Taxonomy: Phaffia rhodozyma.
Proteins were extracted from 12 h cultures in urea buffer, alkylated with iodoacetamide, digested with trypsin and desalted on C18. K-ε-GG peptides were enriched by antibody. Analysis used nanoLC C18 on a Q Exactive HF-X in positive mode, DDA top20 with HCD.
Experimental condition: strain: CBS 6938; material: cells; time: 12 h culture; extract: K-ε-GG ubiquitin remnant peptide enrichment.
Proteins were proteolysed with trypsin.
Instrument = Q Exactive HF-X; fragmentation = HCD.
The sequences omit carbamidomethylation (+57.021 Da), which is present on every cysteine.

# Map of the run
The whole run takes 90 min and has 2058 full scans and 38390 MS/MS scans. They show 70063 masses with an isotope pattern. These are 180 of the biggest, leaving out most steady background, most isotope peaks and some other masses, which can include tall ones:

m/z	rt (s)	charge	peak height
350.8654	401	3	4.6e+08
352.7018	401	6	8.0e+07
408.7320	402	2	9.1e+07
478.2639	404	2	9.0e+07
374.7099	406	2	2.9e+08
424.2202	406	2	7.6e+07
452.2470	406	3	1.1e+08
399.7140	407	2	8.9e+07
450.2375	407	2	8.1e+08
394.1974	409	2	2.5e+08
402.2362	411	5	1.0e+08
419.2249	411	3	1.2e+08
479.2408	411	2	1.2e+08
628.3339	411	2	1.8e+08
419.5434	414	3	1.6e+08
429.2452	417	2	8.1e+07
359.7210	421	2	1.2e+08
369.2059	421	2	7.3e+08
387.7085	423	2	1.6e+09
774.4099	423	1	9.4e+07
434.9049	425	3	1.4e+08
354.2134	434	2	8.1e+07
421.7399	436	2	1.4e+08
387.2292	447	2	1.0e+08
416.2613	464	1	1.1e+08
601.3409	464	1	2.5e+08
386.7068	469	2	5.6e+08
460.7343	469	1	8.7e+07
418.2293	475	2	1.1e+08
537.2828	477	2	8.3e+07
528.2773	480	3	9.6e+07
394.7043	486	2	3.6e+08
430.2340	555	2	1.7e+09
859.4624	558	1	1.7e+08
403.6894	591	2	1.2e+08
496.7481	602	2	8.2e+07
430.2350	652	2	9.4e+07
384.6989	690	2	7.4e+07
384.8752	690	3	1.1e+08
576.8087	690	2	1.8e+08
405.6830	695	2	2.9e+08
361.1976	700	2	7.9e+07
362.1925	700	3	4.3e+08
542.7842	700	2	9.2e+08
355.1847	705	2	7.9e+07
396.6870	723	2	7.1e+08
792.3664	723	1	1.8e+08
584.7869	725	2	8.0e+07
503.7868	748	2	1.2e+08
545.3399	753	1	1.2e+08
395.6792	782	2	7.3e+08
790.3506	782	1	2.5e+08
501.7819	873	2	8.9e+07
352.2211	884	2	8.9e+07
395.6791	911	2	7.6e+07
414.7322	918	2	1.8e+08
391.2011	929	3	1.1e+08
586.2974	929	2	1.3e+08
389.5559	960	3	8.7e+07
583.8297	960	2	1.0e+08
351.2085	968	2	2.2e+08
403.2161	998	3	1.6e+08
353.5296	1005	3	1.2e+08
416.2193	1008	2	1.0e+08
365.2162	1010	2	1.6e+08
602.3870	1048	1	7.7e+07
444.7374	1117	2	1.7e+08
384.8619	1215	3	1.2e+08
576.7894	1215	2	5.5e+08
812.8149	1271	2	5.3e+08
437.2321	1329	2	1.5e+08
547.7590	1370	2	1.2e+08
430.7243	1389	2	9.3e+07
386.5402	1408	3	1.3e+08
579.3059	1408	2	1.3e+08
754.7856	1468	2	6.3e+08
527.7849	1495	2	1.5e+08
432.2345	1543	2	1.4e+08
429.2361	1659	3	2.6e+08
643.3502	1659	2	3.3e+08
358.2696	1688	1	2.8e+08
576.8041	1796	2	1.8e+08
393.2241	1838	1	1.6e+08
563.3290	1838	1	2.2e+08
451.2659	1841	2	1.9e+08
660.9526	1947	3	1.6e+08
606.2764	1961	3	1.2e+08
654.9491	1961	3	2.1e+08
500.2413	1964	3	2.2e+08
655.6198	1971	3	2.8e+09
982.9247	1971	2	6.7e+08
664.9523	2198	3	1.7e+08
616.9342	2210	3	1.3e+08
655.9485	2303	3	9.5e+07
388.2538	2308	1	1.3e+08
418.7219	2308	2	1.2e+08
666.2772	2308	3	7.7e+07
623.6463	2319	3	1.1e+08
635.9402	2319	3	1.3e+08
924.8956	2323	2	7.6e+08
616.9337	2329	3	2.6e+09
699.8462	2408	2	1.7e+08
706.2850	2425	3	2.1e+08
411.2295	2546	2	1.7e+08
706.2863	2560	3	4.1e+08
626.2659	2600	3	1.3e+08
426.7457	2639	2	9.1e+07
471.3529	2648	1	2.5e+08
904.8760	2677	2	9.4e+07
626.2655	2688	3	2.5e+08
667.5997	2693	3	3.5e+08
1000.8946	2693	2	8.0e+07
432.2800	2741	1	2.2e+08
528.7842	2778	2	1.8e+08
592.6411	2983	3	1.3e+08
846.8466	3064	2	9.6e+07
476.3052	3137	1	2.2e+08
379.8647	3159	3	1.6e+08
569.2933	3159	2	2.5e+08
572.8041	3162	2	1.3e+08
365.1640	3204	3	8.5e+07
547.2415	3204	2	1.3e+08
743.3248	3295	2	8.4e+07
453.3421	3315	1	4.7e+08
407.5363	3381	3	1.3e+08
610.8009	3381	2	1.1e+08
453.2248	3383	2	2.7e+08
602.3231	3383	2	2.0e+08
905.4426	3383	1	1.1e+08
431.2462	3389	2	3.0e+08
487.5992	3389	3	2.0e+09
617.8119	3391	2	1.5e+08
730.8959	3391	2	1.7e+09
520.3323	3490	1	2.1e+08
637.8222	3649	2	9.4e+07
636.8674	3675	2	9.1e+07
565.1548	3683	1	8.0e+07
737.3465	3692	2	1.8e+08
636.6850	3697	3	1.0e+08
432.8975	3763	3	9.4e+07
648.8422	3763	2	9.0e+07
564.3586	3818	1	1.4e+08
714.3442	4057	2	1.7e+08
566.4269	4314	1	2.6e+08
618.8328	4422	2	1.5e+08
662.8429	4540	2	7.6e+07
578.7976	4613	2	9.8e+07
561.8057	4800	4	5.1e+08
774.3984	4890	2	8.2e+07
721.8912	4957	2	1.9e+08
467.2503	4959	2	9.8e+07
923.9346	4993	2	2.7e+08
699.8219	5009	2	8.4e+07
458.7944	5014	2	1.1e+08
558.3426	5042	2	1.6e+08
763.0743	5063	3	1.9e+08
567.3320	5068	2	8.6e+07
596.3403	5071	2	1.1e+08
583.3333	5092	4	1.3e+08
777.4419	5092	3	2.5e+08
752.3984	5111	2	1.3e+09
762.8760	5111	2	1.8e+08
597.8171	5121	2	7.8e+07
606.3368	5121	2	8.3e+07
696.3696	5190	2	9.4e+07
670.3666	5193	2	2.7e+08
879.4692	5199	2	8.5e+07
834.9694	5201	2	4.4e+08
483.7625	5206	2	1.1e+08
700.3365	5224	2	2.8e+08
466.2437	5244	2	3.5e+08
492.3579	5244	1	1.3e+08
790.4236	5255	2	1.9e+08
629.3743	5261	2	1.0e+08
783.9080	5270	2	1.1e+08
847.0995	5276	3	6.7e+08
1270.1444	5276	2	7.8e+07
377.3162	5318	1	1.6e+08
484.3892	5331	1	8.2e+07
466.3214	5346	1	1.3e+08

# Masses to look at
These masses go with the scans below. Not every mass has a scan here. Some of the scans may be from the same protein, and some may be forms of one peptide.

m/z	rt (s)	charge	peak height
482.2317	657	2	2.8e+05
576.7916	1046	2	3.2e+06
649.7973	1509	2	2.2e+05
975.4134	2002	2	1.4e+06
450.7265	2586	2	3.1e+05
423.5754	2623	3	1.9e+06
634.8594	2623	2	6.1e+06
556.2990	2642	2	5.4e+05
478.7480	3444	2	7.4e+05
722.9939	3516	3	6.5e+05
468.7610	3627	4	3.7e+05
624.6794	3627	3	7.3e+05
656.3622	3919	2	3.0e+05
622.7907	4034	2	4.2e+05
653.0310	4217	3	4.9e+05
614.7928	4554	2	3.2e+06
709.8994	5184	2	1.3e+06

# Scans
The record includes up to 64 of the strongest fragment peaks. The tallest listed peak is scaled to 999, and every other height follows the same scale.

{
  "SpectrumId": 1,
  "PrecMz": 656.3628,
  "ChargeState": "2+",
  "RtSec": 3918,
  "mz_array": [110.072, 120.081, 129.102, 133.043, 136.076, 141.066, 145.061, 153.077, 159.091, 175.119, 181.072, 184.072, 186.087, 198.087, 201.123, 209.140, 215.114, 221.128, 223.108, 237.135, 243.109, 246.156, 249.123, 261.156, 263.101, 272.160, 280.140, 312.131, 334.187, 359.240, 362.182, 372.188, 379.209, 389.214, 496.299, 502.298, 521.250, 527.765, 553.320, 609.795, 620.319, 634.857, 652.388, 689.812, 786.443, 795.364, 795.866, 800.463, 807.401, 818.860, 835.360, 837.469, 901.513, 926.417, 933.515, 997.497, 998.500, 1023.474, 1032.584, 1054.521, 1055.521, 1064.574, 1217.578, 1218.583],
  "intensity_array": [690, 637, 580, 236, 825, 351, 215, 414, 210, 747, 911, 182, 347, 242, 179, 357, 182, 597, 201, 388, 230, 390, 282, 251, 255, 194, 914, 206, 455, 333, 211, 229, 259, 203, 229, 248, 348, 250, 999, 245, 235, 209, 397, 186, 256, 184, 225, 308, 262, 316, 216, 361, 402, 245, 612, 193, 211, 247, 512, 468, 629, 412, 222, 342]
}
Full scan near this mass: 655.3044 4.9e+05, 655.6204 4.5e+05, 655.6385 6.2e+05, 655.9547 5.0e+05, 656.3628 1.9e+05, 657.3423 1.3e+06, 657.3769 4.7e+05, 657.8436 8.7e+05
Rank 1: (+43.01)-HVVFGQVIQNK
Estimated confidence: 85%
Runners-up: n/a
Source protein: Peptidyl-prolyl cis-trans isomerase D (A0A0F7SIT2, Phaffia rhodozyma)
Explained peaks:
- 280.140: b2
- 181.072: b1
- 110.072: imm H
- 120.081: imm F
- 933.515: y8
- 129.102: y1-H2O
- 1032.584: y9
- 153.077: a1
- 379.209: b3
- 786.443: y7
- 261.156: y2
- 502.298: y4
- 372.188: y3-NH3
- 389.214: y3

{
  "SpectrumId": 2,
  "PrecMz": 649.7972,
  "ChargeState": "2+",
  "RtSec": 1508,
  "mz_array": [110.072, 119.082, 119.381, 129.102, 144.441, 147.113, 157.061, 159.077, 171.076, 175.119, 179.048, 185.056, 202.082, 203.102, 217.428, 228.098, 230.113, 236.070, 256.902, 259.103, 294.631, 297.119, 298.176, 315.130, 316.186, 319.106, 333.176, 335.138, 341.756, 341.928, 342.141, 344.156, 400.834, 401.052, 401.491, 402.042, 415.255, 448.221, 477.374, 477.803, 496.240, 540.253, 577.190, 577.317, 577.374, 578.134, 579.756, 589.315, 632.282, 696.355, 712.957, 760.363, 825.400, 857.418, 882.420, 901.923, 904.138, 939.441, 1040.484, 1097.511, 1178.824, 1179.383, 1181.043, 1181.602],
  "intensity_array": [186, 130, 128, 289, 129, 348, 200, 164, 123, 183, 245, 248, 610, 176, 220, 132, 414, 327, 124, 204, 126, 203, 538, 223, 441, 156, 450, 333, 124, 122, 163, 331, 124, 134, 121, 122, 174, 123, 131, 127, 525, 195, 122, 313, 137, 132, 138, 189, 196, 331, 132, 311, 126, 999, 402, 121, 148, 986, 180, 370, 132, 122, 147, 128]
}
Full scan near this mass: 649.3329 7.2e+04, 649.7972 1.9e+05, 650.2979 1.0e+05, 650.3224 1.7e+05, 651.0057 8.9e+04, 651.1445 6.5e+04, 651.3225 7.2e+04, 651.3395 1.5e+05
Rank 1: SNGTGGESIYGEK
Estimated confidence: 99%
Runners-up: n/a
Source protein: Peptidyl-prolyl cis-trans isomerase D (A0A0F7SIT2, Phaffia rhodozyma)
Explained peaks:
- 939.441: y9
- 202.082: b2
- 496.240: y4
- 333.176: y3
- 882.420: y8
- 1097.511: y11
- 147.113: y1
- 696.355: y6
- 129.102: y1-H2O
- 185.056: b2-NH3
- 259.103: b3
- 540.253: y11-H2O^2
- 1040.484: y10
- 342.141: b4-H2O
- 825.400: y7

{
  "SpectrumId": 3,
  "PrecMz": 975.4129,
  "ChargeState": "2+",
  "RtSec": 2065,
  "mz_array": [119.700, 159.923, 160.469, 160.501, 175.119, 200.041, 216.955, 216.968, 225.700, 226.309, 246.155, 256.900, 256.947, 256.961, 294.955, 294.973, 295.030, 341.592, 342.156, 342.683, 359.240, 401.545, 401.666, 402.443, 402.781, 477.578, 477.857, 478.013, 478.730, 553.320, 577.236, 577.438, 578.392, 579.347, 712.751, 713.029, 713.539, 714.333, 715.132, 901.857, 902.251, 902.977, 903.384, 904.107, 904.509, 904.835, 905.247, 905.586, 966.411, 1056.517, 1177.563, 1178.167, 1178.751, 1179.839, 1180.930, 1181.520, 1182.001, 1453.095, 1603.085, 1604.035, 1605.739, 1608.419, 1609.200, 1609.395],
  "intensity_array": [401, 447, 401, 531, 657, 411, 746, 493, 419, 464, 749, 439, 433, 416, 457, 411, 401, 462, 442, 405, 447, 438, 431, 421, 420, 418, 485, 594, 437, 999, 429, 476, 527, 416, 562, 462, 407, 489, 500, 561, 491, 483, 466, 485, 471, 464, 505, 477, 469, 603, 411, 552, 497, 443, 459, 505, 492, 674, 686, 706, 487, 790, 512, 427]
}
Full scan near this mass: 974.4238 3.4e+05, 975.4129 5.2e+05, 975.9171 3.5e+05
Rank 1: unassigned

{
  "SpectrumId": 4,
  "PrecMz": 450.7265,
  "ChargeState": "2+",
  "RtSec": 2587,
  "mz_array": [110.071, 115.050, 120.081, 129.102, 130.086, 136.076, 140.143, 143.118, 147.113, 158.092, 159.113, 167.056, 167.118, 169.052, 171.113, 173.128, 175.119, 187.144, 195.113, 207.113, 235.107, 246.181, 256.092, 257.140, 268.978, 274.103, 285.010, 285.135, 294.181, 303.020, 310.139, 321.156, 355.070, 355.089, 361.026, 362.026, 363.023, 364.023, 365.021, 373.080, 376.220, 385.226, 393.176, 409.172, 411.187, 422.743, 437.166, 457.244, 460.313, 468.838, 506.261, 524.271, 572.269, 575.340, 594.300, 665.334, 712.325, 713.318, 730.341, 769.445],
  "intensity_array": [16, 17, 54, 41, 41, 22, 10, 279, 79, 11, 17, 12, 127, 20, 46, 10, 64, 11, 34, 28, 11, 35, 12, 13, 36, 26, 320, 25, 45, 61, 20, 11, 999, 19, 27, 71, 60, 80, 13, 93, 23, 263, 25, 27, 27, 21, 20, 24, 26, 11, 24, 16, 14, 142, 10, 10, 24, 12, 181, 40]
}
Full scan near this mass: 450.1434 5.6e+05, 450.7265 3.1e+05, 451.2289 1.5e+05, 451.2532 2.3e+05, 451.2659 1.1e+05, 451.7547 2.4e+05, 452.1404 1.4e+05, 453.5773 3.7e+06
Rank 1: AVGTDYFK
Estimated confidence: 99%
Runners-up: n/a
Source protein: Peptidyl-prolyl cis-trans isomerase D (A0A0F7SIT2, Phaffia rhodozyma)
Explained peaks:
- 143.118: a2
- 730.341: y6
- 147.113: y1
- 120.081: imm F
- 171.113: b2
- 294.181: y2
- 130.086: y1-NH3
- 129.102: y1-H2O
- 274.103: GTD internal
- 457.244: y3
- 712.325: y6-H2O
- 136.076: imm Y
- 437.166: GTDY internal
- 572.269: y4
- 713.318: y6-NH3
- 256.092: GTD-H2O internal

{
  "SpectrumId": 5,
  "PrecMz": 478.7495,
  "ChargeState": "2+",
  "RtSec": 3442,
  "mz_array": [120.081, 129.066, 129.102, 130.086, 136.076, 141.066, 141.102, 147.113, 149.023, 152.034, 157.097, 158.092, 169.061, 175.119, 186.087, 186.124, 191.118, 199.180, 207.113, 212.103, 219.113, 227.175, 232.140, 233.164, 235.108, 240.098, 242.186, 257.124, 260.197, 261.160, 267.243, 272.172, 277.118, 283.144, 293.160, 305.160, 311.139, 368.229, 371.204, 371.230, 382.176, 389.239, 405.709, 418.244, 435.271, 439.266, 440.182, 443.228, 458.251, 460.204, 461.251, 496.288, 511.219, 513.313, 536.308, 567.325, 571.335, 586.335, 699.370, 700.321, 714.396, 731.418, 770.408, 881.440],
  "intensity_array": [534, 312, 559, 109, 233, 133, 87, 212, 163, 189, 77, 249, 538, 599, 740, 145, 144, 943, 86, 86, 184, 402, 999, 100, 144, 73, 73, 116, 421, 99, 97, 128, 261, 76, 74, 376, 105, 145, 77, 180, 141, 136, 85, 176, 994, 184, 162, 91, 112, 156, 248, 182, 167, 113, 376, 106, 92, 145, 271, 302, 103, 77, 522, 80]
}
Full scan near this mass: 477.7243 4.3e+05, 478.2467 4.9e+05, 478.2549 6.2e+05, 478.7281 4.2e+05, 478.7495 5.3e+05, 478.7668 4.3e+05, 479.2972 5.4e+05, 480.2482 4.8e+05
Rank 1: GQAYFELK at M+1
Estimated confidence: 99%
Runners-up: n/a
Source protein: Peptidyl-prolyl cis-trans isomerase D (A0A0F7SIT2, Phaffia rhodozyma)
Explained peaks:
- 186.087: b2
- 129.102: y1-H2O
- 169.061: b2-NH3
- 120.081: imm F
- 770.408: y6
- 260.197: y2
- 536.308: y4
- 699.370: y5
- 158.092: a2
- 136.076: imm Y
- 147.113: y1
- 371.230: y3-H2O
- 511.219: AYFE internal
- 440.182: YFE internal
- 382.176: AYF internal
- 389.239: y3
- 257.124: b3
- 130.086: y1-NH3
- 881.440: y7-NH3
- 240.098: b3-NH3
- 242.186: y2-H2O

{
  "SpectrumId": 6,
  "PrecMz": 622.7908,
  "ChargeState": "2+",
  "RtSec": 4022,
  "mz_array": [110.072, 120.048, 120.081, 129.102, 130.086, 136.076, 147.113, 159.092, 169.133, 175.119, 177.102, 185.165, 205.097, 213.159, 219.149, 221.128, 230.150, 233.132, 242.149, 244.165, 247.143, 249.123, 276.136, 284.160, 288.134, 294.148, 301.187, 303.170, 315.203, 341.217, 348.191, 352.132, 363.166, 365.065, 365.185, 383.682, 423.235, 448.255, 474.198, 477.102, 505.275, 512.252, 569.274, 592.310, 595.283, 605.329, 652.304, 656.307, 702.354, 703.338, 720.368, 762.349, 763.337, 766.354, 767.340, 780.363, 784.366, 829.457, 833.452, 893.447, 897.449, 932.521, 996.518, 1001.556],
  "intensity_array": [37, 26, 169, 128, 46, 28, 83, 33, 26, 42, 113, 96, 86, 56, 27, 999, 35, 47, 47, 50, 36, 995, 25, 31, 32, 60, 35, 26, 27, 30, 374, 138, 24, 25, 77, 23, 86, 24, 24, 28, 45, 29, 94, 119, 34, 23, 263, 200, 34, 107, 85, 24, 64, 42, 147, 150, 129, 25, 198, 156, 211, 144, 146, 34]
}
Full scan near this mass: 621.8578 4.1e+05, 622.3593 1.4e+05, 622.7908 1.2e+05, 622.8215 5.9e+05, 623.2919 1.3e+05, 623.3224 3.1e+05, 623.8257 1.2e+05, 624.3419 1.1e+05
Rank 1: GFM(+15.99)LQGGDFTR
Estimated confidence: 99%
Runners-up: n/a
Source protein: Peptidyl-prolyl cis-trans isomerase D (A0A0F7SIT2, Phaffia rhodozyma)
Explained peaks:
- 652.304: y6
- 120.081: imm F
- 893.447: y8
- 780.363: y7
- 352.132: b3
- 177.102: a2
- 205.097: b2
- 423.235: y3
- 763.337: y7-NH3
- 175.119: y1
- 595.283: y5
- 288.134: b3-CH4SO
- 762.349: y7-H2O
Probably mixed in: TFVIQSGFAM(+15.99)K/2 at m/z 622.82, with y1 147.113, b2 249.123, y2 294.148, b3 348.191, y3 365.185, y4 512.252, y5 569.274, y6 656.307, y7 784.366, y8 897.449, y9 996.518

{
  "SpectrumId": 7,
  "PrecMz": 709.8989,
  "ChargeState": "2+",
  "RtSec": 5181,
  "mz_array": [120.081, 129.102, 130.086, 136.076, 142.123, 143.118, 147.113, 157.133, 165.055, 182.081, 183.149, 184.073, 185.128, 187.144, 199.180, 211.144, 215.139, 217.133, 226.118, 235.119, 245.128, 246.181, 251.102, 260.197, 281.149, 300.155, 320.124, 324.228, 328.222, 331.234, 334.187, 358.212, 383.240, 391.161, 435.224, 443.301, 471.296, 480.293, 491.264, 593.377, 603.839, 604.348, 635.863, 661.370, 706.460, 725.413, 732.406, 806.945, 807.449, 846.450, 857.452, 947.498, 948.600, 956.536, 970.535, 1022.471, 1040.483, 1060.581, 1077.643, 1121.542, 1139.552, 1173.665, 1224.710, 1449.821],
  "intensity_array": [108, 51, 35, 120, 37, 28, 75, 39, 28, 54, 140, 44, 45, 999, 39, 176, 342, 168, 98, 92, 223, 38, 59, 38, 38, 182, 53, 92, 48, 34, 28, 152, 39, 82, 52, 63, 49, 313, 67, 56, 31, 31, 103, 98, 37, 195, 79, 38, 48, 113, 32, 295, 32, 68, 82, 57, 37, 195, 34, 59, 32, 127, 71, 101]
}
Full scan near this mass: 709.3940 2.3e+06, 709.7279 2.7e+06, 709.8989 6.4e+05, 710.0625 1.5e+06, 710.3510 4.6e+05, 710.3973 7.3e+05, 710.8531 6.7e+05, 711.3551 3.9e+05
Rank 1: FPLLTNAGLCALK at M+1
Estimated confidence: 99%
Runners-up: n/a
Source protein: Peptidyl-prolyl cis-trans isomerase D (A0A0F7SIT2, Phaffia rhodozyma)
Explained peaks:
- 947.498: y9
- 245.128: b2
- 1060.581: y10
- 217.133: a2
- 358.212: b3
- 1173.665: y11
- 846.450: y8
- 120.081: imm F
- 635.863: y12^2
- 661.370: y6
- 324.228: PLL internal
- 732.406: y7
- 147.113: y1
- 491.264: y4
- 443.301: a4
- 129.102: y1-H2O
- 471.296: b4
- 328.222: LLT internal
- 260.197: y2
- 130.086: y1-NH3
- 331.234: y3
- 604.348: y5

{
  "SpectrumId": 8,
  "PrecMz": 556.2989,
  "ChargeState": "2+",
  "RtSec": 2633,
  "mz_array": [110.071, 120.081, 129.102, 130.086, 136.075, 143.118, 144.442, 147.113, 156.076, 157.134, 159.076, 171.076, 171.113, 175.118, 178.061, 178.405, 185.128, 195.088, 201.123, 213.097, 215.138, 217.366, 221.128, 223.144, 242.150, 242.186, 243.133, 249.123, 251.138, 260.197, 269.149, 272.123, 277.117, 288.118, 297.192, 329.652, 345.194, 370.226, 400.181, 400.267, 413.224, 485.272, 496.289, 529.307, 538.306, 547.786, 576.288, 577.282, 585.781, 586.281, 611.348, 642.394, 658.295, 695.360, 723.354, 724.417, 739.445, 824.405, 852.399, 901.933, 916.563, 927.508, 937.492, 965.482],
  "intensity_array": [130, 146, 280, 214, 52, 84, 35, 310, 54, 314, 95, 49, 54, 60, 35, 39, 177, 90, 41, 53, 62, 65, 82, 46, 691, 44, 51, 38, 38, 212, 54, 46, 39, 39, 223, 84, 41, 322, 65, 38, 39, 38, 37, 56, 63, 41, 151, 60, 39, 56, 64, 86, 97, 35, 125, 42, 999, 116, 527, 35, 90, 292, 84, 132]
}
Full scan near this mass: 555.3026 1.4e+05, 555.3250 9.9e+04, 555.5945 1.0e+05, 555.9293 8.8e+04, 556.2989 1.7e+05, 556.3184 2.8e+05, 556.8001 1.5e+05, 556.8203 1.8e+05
Rank 1: RGQAYFELK
Estimated confidence: 85%
Runners-up: n/a
Source protein: Peptidyl-prolyl cis-trans isomerase D (A0A0F7SIT2, Phaffia rhodozyma)
Explained peaks:
- 852.399: b7
- 147.113: y1
- 129.102: y1-H2O
- 130.086: y1-NH3
- 260.197: y2
- 576.288: b5
- 120.081: imm F
- 965.482: b8
- 723.354: b6
- 824.405: a7
- 937.492: a8
- 136.075: imm Y
- 242.186: y2-H2O
- 547.786: prec-NH3^2
- 413.224: b4
- 695.360: a6

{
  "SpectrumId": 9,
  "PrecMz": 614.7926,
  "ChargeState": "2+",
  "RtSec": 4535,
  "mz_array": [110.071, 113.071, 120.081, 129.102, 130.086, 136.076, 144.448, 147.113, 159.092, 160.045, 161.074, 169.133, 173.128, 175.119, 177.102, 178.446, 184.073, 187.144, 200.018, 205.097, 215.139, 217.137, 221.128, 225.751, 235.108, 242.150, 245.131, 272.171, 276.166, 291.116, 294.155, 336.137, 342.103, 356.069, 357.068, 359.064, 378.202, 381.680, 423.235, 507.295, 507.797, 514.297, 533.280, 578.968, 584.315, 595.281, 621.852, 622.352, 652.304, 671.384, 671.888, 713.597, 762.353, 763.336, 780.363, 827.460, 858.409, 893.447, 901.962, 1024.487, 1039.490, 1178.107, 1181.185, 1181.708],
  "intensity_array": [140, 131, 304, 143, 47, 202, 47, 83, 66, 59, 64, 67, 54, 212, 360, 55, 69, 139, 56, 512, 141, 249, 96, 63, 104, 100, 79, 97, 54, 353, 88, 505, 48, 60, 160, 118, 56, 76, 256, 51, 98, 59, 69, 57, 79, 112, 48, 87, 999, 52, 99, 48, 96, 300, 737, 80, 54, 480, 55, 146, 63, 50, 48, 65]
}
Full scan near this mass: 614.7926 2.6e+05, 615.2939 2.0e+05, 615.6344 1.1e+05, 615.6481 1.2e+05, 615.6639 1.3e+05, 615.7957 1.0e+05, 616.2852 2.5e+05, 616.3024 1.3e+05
Against scan 6, this peptide measures about 16.00 Da lighter. Recurring here: that scan's b2, y1, y3, y5, y6, y7 and y8. Moved by the same mass: scan 6's b3 to 336.137.
Rank 1: GFMLQGGDFTR
Estimated confidence: 99%
Runners-up: n/a
Source protein: Peptidyl-prolyl cis-trans isomerase D (A0A0F7SIT2, Phaffia rhodozyma)
Explained peaks:
- 652.304: y6
- 780.363: y7
- 205.097: b2
- 336.137: b3
- 893.447: y8
- 177.102: a2
- 120.081: imm F
- 763.336: y7-NH3
- 423.235: y3
- 217.137: ML-CO internal
- 175.119: y1
- 1024.487: y9
- 595.281: y5
- 242.150: LQ internal
- 762.353: y7-H2O
- 245.131: ML internal
- 381.680: y7-H2O^2
- 276.166: y2

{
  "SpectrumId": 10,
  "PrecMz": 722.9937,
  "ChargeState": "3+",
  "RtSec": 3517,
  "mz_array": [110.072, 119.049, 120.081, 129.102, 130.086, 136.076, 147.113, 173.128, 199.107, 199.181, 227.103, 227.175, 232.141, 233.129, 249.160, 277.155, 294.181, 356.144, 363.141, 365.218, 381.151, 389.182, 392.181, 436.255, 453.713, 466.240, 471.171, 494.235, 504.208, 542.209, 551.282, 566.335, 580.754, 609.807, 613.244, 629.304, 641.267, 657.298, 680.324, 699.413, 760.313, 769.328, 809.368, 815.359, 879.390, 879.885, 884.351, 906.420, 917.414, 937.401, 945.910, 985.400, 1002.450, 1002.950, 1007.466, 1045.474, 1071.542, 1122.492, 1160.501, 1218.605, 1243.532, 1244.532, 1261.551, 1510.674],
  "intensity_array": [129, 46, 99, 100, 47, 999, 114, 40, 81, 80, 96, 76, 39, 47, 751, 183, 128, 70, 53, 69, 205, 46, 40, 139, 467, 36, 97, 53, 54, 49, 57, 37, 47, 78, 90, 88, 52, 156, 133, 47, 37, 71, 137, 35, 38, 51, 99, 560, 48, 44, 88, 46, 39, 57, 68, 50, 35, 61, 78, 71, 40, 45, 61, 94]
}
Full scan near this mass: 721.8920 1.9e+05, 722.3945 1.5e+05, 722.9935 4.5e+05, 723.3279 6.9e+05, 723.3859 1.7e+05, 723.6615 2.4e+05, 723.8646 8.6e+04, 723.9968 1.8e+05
Rank 1: YLDQHPYQDTPEEDAAFK
Estimated confidence: 99%
Runners-up: n/a
Source protein: Peptidyl-prolyl cis-trans isomerase D (A0A0F7SIT2, Phaffia rhodozyma)
Explained peaks:
- 136.076: imm Y
- 249.160: a2
- 906.420: y8
- 453.713: y8^2
- 381.151: DQH internal
- 277.155: b2
- 657.298: b5
- 436.255: y4
- 809.368: y7
- 680.324: y6
- 110.072: imm H
- 294.181: y2
- 147.113: y1
- 129.102: y1-H2O
- 120.081: imm F
- 471.171: PEED internal
- 227.103: PE internal
- 1510.674: y13
- 613.244: PEEDAA internal
- 629.304: a5
- 945.910: y16^2
- 199.107: TP internal
- 1160.501: b9
- 356.144: PEE internal
- 365.218: y3
- 1007.466: y9
- 1261.551: b10
- 1122.492: y10
- 1002.950: y17^2 iso1
- 551.282: y5
- 504.208: PYQD internal
- 494.235: LDQH internal
- 879.885: y15-NH3^2
- 1045.474: b8
- 542.209: PEEDA internal
- 917.414: b7
- 580.754: b9^2
- 130.086: y1-NH3
- 389.182: PYQ internal
- 1244.532: b10-NH3
- 937.401: b16^2
- 1243.532: b10-H2O
- 392.181: b3
- 1002.450: y17^2
- 879.390: y15-H2O^2
- 815.359: y14-H2O^2

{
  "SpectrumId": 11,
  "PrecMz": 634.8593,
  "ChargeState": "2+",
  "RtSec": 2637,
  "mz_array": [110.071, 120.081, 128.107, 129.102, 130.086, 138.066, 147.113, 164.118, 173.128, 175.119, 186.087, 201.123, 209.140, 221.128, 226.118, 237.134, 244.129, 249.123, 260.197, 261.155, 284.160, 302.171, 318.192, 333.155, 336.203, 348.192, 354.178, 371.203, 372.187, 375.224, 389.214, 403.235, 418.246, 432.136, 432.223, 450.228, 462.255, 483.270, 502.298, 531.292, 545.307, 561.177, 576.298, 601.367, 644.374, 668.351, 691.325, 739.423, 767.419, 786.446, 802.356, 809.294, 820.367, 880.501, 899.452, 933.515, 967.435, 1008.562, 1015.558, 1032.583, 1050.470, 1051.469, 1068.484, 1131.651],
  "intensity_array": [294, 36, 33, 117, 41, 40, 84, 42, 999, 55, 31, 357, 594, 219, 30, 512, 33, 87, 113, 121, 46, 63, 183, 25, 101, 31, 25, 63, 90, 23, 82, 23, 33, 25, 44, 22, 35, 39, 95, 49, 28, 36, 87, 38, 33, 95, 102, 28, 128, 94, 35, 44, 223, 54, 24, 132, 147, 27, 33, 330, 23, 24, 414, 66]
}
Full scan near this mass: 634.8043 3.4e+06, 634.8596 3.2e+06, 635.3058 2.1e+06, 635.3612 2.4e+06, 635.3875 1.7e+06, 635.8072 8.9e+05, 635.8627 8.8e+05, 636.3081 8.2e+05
Against scan 1, this peptide measures about 43.01 Da lighter. The peaks in common include that scan's y2, y3, y4, y7, y8 and y9. Shifted by that mass: that scan's b2 to 237.134, b3 to 336.203.
Rank 1: HVVFGQVIQNK
Estimated confidence: 99%
Runners-up: n/a
Source protein: Peptidyl-prolyl cis-trans isomerase D (A0A0F7SIT2, Phaffia rhodozyma)
Explained peaks:
- 209.140: a2
- 237.134: b2
- 1032.583: y9
- 110.071: imm H
- 318.192: b3-H2O
- 933.515: y8
- 767.419: b7
- 261.155: y2
- 129.102: y1-H2O
- 336.203: b3
- 502.298: y4
- 668.351: b6
- 786.446: y7
- 372.187: y3-NH3
- 147.113: y1
- 389.214: y3
- 1131.651: y10
- 371.203: y3-H2O
- 880.501: b8
- 432.223: VFGQ internal
- 130.086: y1-NH3
- 483.270: b4
- 601.367: y5
- 120.081: imm F
- 244.129: y2-NH3
- 1015.558: y9-NH3
- 186.087: GQ internal
- 739.423: a7
- 1008.562: b9
- 333.155: FGQ internal
- 403.235: VVFG internal
Probably mixed in: TVTFEDNSDIK/2 at m/z 634.80, with b2 201.123, y2 260.197, b3 302.171, y3 375.224, y4 462.255, y5 576.298, y6 691.325, y7 820.367, y8 967.435, y9 1068.484

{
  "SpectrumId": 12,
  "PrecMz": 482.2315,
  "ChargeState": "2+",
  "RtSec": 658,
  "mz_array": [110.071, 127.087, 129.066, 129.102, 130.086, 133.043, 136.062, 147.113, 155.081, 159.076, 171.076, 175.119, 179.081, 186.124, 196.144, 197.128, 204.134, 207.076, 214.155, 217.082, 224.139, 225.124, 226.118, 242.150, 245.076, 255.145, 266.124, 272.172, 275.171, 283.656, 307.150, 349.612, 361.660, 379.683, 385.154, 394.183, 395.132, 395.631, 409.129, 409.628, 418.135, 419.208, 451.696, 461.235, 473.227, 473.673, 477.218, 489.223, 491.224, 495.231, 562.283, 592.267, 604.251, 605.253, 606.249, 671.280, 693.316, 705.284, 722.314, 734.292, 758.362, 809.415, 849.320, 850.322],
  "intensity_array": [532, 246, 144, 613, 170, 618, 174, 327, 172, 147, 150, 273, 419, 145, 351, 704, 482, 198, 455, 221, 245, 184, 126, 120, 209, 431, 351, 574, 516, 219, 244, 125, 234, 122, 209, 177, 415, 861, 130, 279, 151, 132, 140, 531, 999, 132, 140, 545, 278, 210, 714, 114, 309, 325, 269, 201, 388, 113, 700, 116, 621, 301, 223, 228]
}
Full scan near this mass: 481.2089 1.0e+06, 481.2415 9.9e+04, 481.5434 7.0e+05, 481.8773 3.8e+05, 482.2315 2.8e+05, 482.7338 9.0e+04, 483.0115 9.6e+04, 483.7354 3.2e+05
Rank 1: QLCTGEAGK
Estimated confidence: 99%
Runners-up: n/a
Source protein: Peptidyl-prolyl cis-trans isomerase D (A0A0F7SIT2, Phaffia rhodozyma)
Explained peaks:
- 473.227: prec-H2O^2
- 562.283: y6
- 722.314: y7
- 133.043: imm C(cam)
- 129.102: y1-H2O
- 461.235: y5
- 275.171: y3
- 204.134: y2
- 214.155: a2
- 147.113: y1
- 224.139: b2-H2O
- 361.660: y7^2
- 385.154: b3-NH3
- 671.280: b6-H2O
- 225.124: b2-NH3
- 130.086: y1-NH3
- 186.124: y2-H2O
- 242.150: b2
- 705.284: y7-NH3
Probably mixed in: GAHQTVDEDGCPR/3 at m/z 481.21, with b2 129.066, y1 175.119, b3 266.124, y2 272.172, b4 394.183, y4 489.223, b5 495.231, y5 604.251

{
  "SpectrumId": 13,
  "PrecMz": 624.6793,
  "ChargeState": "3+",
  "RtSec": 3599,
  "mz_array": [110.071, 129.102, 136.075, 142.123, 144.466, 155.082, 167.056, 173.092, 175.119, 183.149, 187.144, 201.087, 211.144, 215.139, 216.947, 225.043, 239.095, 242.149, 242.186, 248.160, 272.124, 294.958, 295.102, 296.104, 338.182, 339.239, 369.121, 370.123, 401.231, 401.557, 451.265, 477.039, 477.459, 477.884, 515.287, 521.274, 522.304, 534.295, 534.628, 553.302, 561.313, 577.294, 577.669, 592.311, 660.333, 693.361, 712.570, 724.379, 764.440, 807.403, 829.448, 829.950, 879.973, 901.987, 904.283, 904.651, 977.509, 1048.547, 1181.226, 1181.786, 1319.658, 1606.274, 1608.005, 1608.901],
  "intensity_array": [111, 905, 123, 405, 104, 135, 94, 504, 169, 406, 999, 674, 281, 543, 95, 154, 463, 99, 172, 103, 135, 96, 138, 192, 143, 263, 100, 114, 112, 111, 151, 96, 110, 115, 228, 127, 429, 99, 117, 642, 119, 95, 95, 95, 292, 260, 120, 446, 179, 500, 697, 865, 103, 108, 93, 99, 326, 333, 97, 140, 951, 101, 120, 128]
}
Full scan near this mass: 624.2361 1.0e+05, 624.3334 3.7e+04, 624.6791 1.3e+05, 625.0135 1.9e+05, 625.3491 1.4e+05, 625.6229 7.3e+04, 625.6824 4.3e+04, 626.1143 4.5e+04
Rank 1: ITPLKPEEEAK(+114.04)ALYR
Estimated confidence: 99%
Runners-up: n/a
Source protein: Peptidyl-prolyl cis-trans isomerase D (A0A0F7SIT2, Phaffia rhodozyma)
Explained peaks:
- 187.144: a2
- 1319.658: y10
- 829.950: y13^2 iso1
- 829.448: y13^2
- 553.302: y13^3
- 215.139: b2
- 724.379: y11^2
- 522.304: y4
- 660.333: y10^2
- 339.239: PLK internal
- 764.440: y5
- 175.119: y1
- 451.265: y3
- 338.182: y2
- 136.075: imm Y
- 879.973: y14^2

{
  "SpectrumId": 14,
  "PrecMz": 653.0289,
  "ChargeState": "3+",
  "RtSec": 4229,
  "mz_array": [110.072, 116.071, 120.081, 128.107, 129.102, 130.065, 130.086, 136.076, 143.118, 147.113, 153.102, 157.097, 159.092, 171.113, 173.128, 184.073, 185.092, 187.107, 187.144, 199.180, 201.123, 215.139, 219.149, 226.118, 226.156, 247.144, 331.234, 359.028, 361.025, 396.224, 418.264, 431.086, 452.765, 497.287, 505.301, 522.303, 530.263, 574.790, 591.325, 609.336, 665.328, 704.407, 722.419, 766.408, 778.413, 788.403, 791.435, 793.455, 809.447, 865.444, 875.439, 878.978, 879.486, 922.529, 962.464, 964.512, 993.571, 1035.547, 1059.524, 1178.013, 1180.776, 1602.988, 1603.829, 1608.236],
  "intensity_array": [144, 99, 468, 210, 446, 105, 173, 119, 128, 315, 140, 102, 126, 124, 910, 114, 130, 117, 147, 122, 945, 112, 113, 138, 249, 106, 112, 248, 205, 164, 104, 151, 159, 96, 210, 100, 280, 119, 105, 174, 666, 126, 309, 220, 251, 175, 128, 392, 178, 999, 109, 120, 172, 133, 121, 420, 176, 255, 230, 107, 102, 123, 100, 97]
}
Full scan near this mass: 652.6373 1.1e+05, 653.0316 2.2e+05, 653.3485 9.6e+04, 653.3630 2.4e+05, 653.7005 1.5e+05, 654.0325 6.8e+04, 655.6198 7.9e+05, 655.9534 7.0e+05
Rank 1: VTPKPQASLAVSLCSSALK
Estimated confidence: 99%
Runners-up: n/a
Source protein: Peptidyl-prolyl cis-trans isomerase D (A0A0F7SIT2, Phaffia rhodozyma)
Explained peaks:
- 865.444: y8
- 201.123: b2
- 173.128: a2
- 665.328: y6
- 129.102: y1-H2O
- 964.512: y9
- 147.113: y1
- 722.419: b7
- 1035.547: y10
- 778.413: y7
- 226.156: PK internal
- 766.408: y15^2
- 505.301: y5
- 809.447: b8
- 993.571: b10
- 609.336: y12-H2O^2
- 130.086: y1-NH3
- 879.486: y17^2 iso1
- 396.224: b8-H2O^2
- 452.765: b9-H2O^2
- 226.118: PQ internal
- 922.529: b9
- 791.435: b8-H2O
- 143.118: AV-CO internal
- 704.407: b7-H2O
- 171.113: AV internal
- 878.978: y17^2
- 187.107: VS internal
- 331.234: y3
- 418.264: y4
- 522.303: PKPQA internal
- 497.287: b10^2

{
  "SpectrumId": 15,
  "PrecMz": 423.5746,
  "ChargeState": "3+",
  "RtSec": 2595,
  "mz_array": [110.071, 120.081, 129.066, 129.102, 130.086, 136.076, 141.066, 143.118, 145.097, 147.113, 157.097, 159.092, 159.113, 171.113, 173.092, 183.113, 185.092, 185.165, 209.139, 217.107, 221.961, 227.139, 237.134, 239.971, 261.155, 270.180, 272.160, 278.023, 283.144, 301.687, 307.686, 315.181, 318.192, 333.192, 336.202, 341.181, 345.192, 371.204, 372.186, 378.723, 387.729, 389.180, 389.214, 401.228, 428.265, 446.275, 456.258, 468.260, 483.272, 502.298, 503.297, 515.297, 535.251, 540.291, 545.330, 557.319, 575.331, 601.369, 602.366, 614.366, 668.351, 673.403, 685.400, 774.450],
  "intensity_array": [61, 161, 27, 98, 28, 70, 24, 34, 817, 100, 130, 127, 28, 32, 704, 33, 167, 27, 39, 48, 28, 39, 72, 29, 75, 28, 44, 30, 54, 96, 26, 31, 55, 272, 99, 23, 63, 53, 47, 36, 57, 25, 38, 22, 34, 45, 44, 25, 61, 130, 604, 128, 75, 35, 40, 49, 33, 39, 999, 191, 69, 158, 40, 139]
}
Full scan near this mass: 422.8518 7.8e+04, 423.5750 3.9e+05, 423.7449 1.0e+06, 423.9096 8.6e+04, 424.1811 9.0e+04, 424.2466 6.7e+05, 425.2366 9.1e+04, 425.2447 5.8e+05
The same neutral mass as scan 11, in a different charge state. Shared peaks include that scan's b3, b4, b6, y1, y2, y3, y4 and y5.
Rank 1: HVVFGQVIQNK
Estimated confidence: 99%
Runners-up: n/a
Source protein: Peptidyl-prolyl cis-trans isomerase D (A0A0F7SIT2, Phaffia rhodozyma)
Explained peaks:
- 120.081: imm F
- 502.298: y4
- 147.113: y1
- 336.202: b3
- 129.102: y1-H2O
- 261.155: y2
- 237.134: b2
- 668.351: b6
- 110.071: imm H
- 483.272: b4
- 318.192: b3-H2O
- 371.204: y3-H2O
- 372.186: y3-NH3
- 209.139: a2
- 601.369: y5
- 389.214: y3
- 540.291: b5
- 130.086: y1-NH3

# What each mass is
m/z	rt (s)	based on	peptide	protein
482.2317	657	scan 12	QLCTGEAGK	Peptidyl-prolyl cis-trans isomerase D (A0A0F7SIT2)
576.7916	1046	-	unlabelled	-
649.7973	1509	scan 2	SNGTGGESIYGEK	Peptidyl-prolyl cis-trans isomerase D (A0A0F7SIT2)
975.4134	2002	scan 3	unlabelled	-
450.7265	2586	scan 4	AVGTDYFK	Peptidyl-prolyl cis-trans isomerase D (A0A0F7SIT2)
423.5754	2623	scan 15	HVVFGQVIQNK	Peptidyl-prolyl cis-trans isomerase D (A0A0F7SIT2)
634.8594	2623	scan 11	HVVFGQVIQNK	Peptidyl-prolyl cis-trans isomerase D (A0A0F7SIT2)
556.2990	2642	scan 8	RGQAYFELK	Peptidyl-prolyl cis-trans isomerase D (A0A0F7SIT2)
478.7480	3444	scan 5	GQAYFELK at M+1	Peptidyl-prolyl cis-trans isomerase D (A0A0F7SIT2)
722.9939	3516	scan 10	YLDQHPYQDTPEEDAAFK	Peptidyl-prolyl cis-trans isomerase D (A0A0F7SIT2)
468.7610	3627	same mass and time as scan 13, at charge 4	ITPLKPEEEAK(+114.04)ALYR	Peptidyl-prolyl cis-trans isomerase D (A0A0F7SIT2)
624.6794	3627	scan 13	ITPLKPEEEAK(+114.04)ALYR	Peptidyl-prolyl cis-trans isomerase D (A0A0F7SIT2)
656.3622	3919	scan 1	(+43.01)-HVVFGQVIQNK	Peptidyl-prolyl cis-trans isomerase D (A0A0F7SIT2)
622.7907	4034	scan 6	GFM(+15.99)LQGGDFTR	Peptidyl-prolyl cis-trans isomerase D (A0A0F7SIT2)
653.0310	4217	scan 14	VTPKPQASLAVSLCSSALK	Peptidyl-prolyl cis-trans isomerase D (A0A0F7SIT2)
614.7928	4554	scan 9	GFMLQGGDFTR	Peptidyl-prolyl cis-trans isomerase D (A0A0F7SIT2)
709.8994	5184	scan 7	FPLLTNAGLCALK at M+1	Peptidyl-prolyl cis-trans isomerase D (A0A0F7SIT2)

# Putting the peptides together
- Scans 1, 2, 4, 5, 6, 7, 8, 9, 10, 11, 12, 13, 14 and 15: 11 peptides of Peptidyl-prolyl cis-trans isomerase D (A0A0F7SIT2, Phaffia rhodozyma). These scans cover residues 45-53, 74-97, 141-151, 228-235, 252-269 and 273-328 of its 377 residues.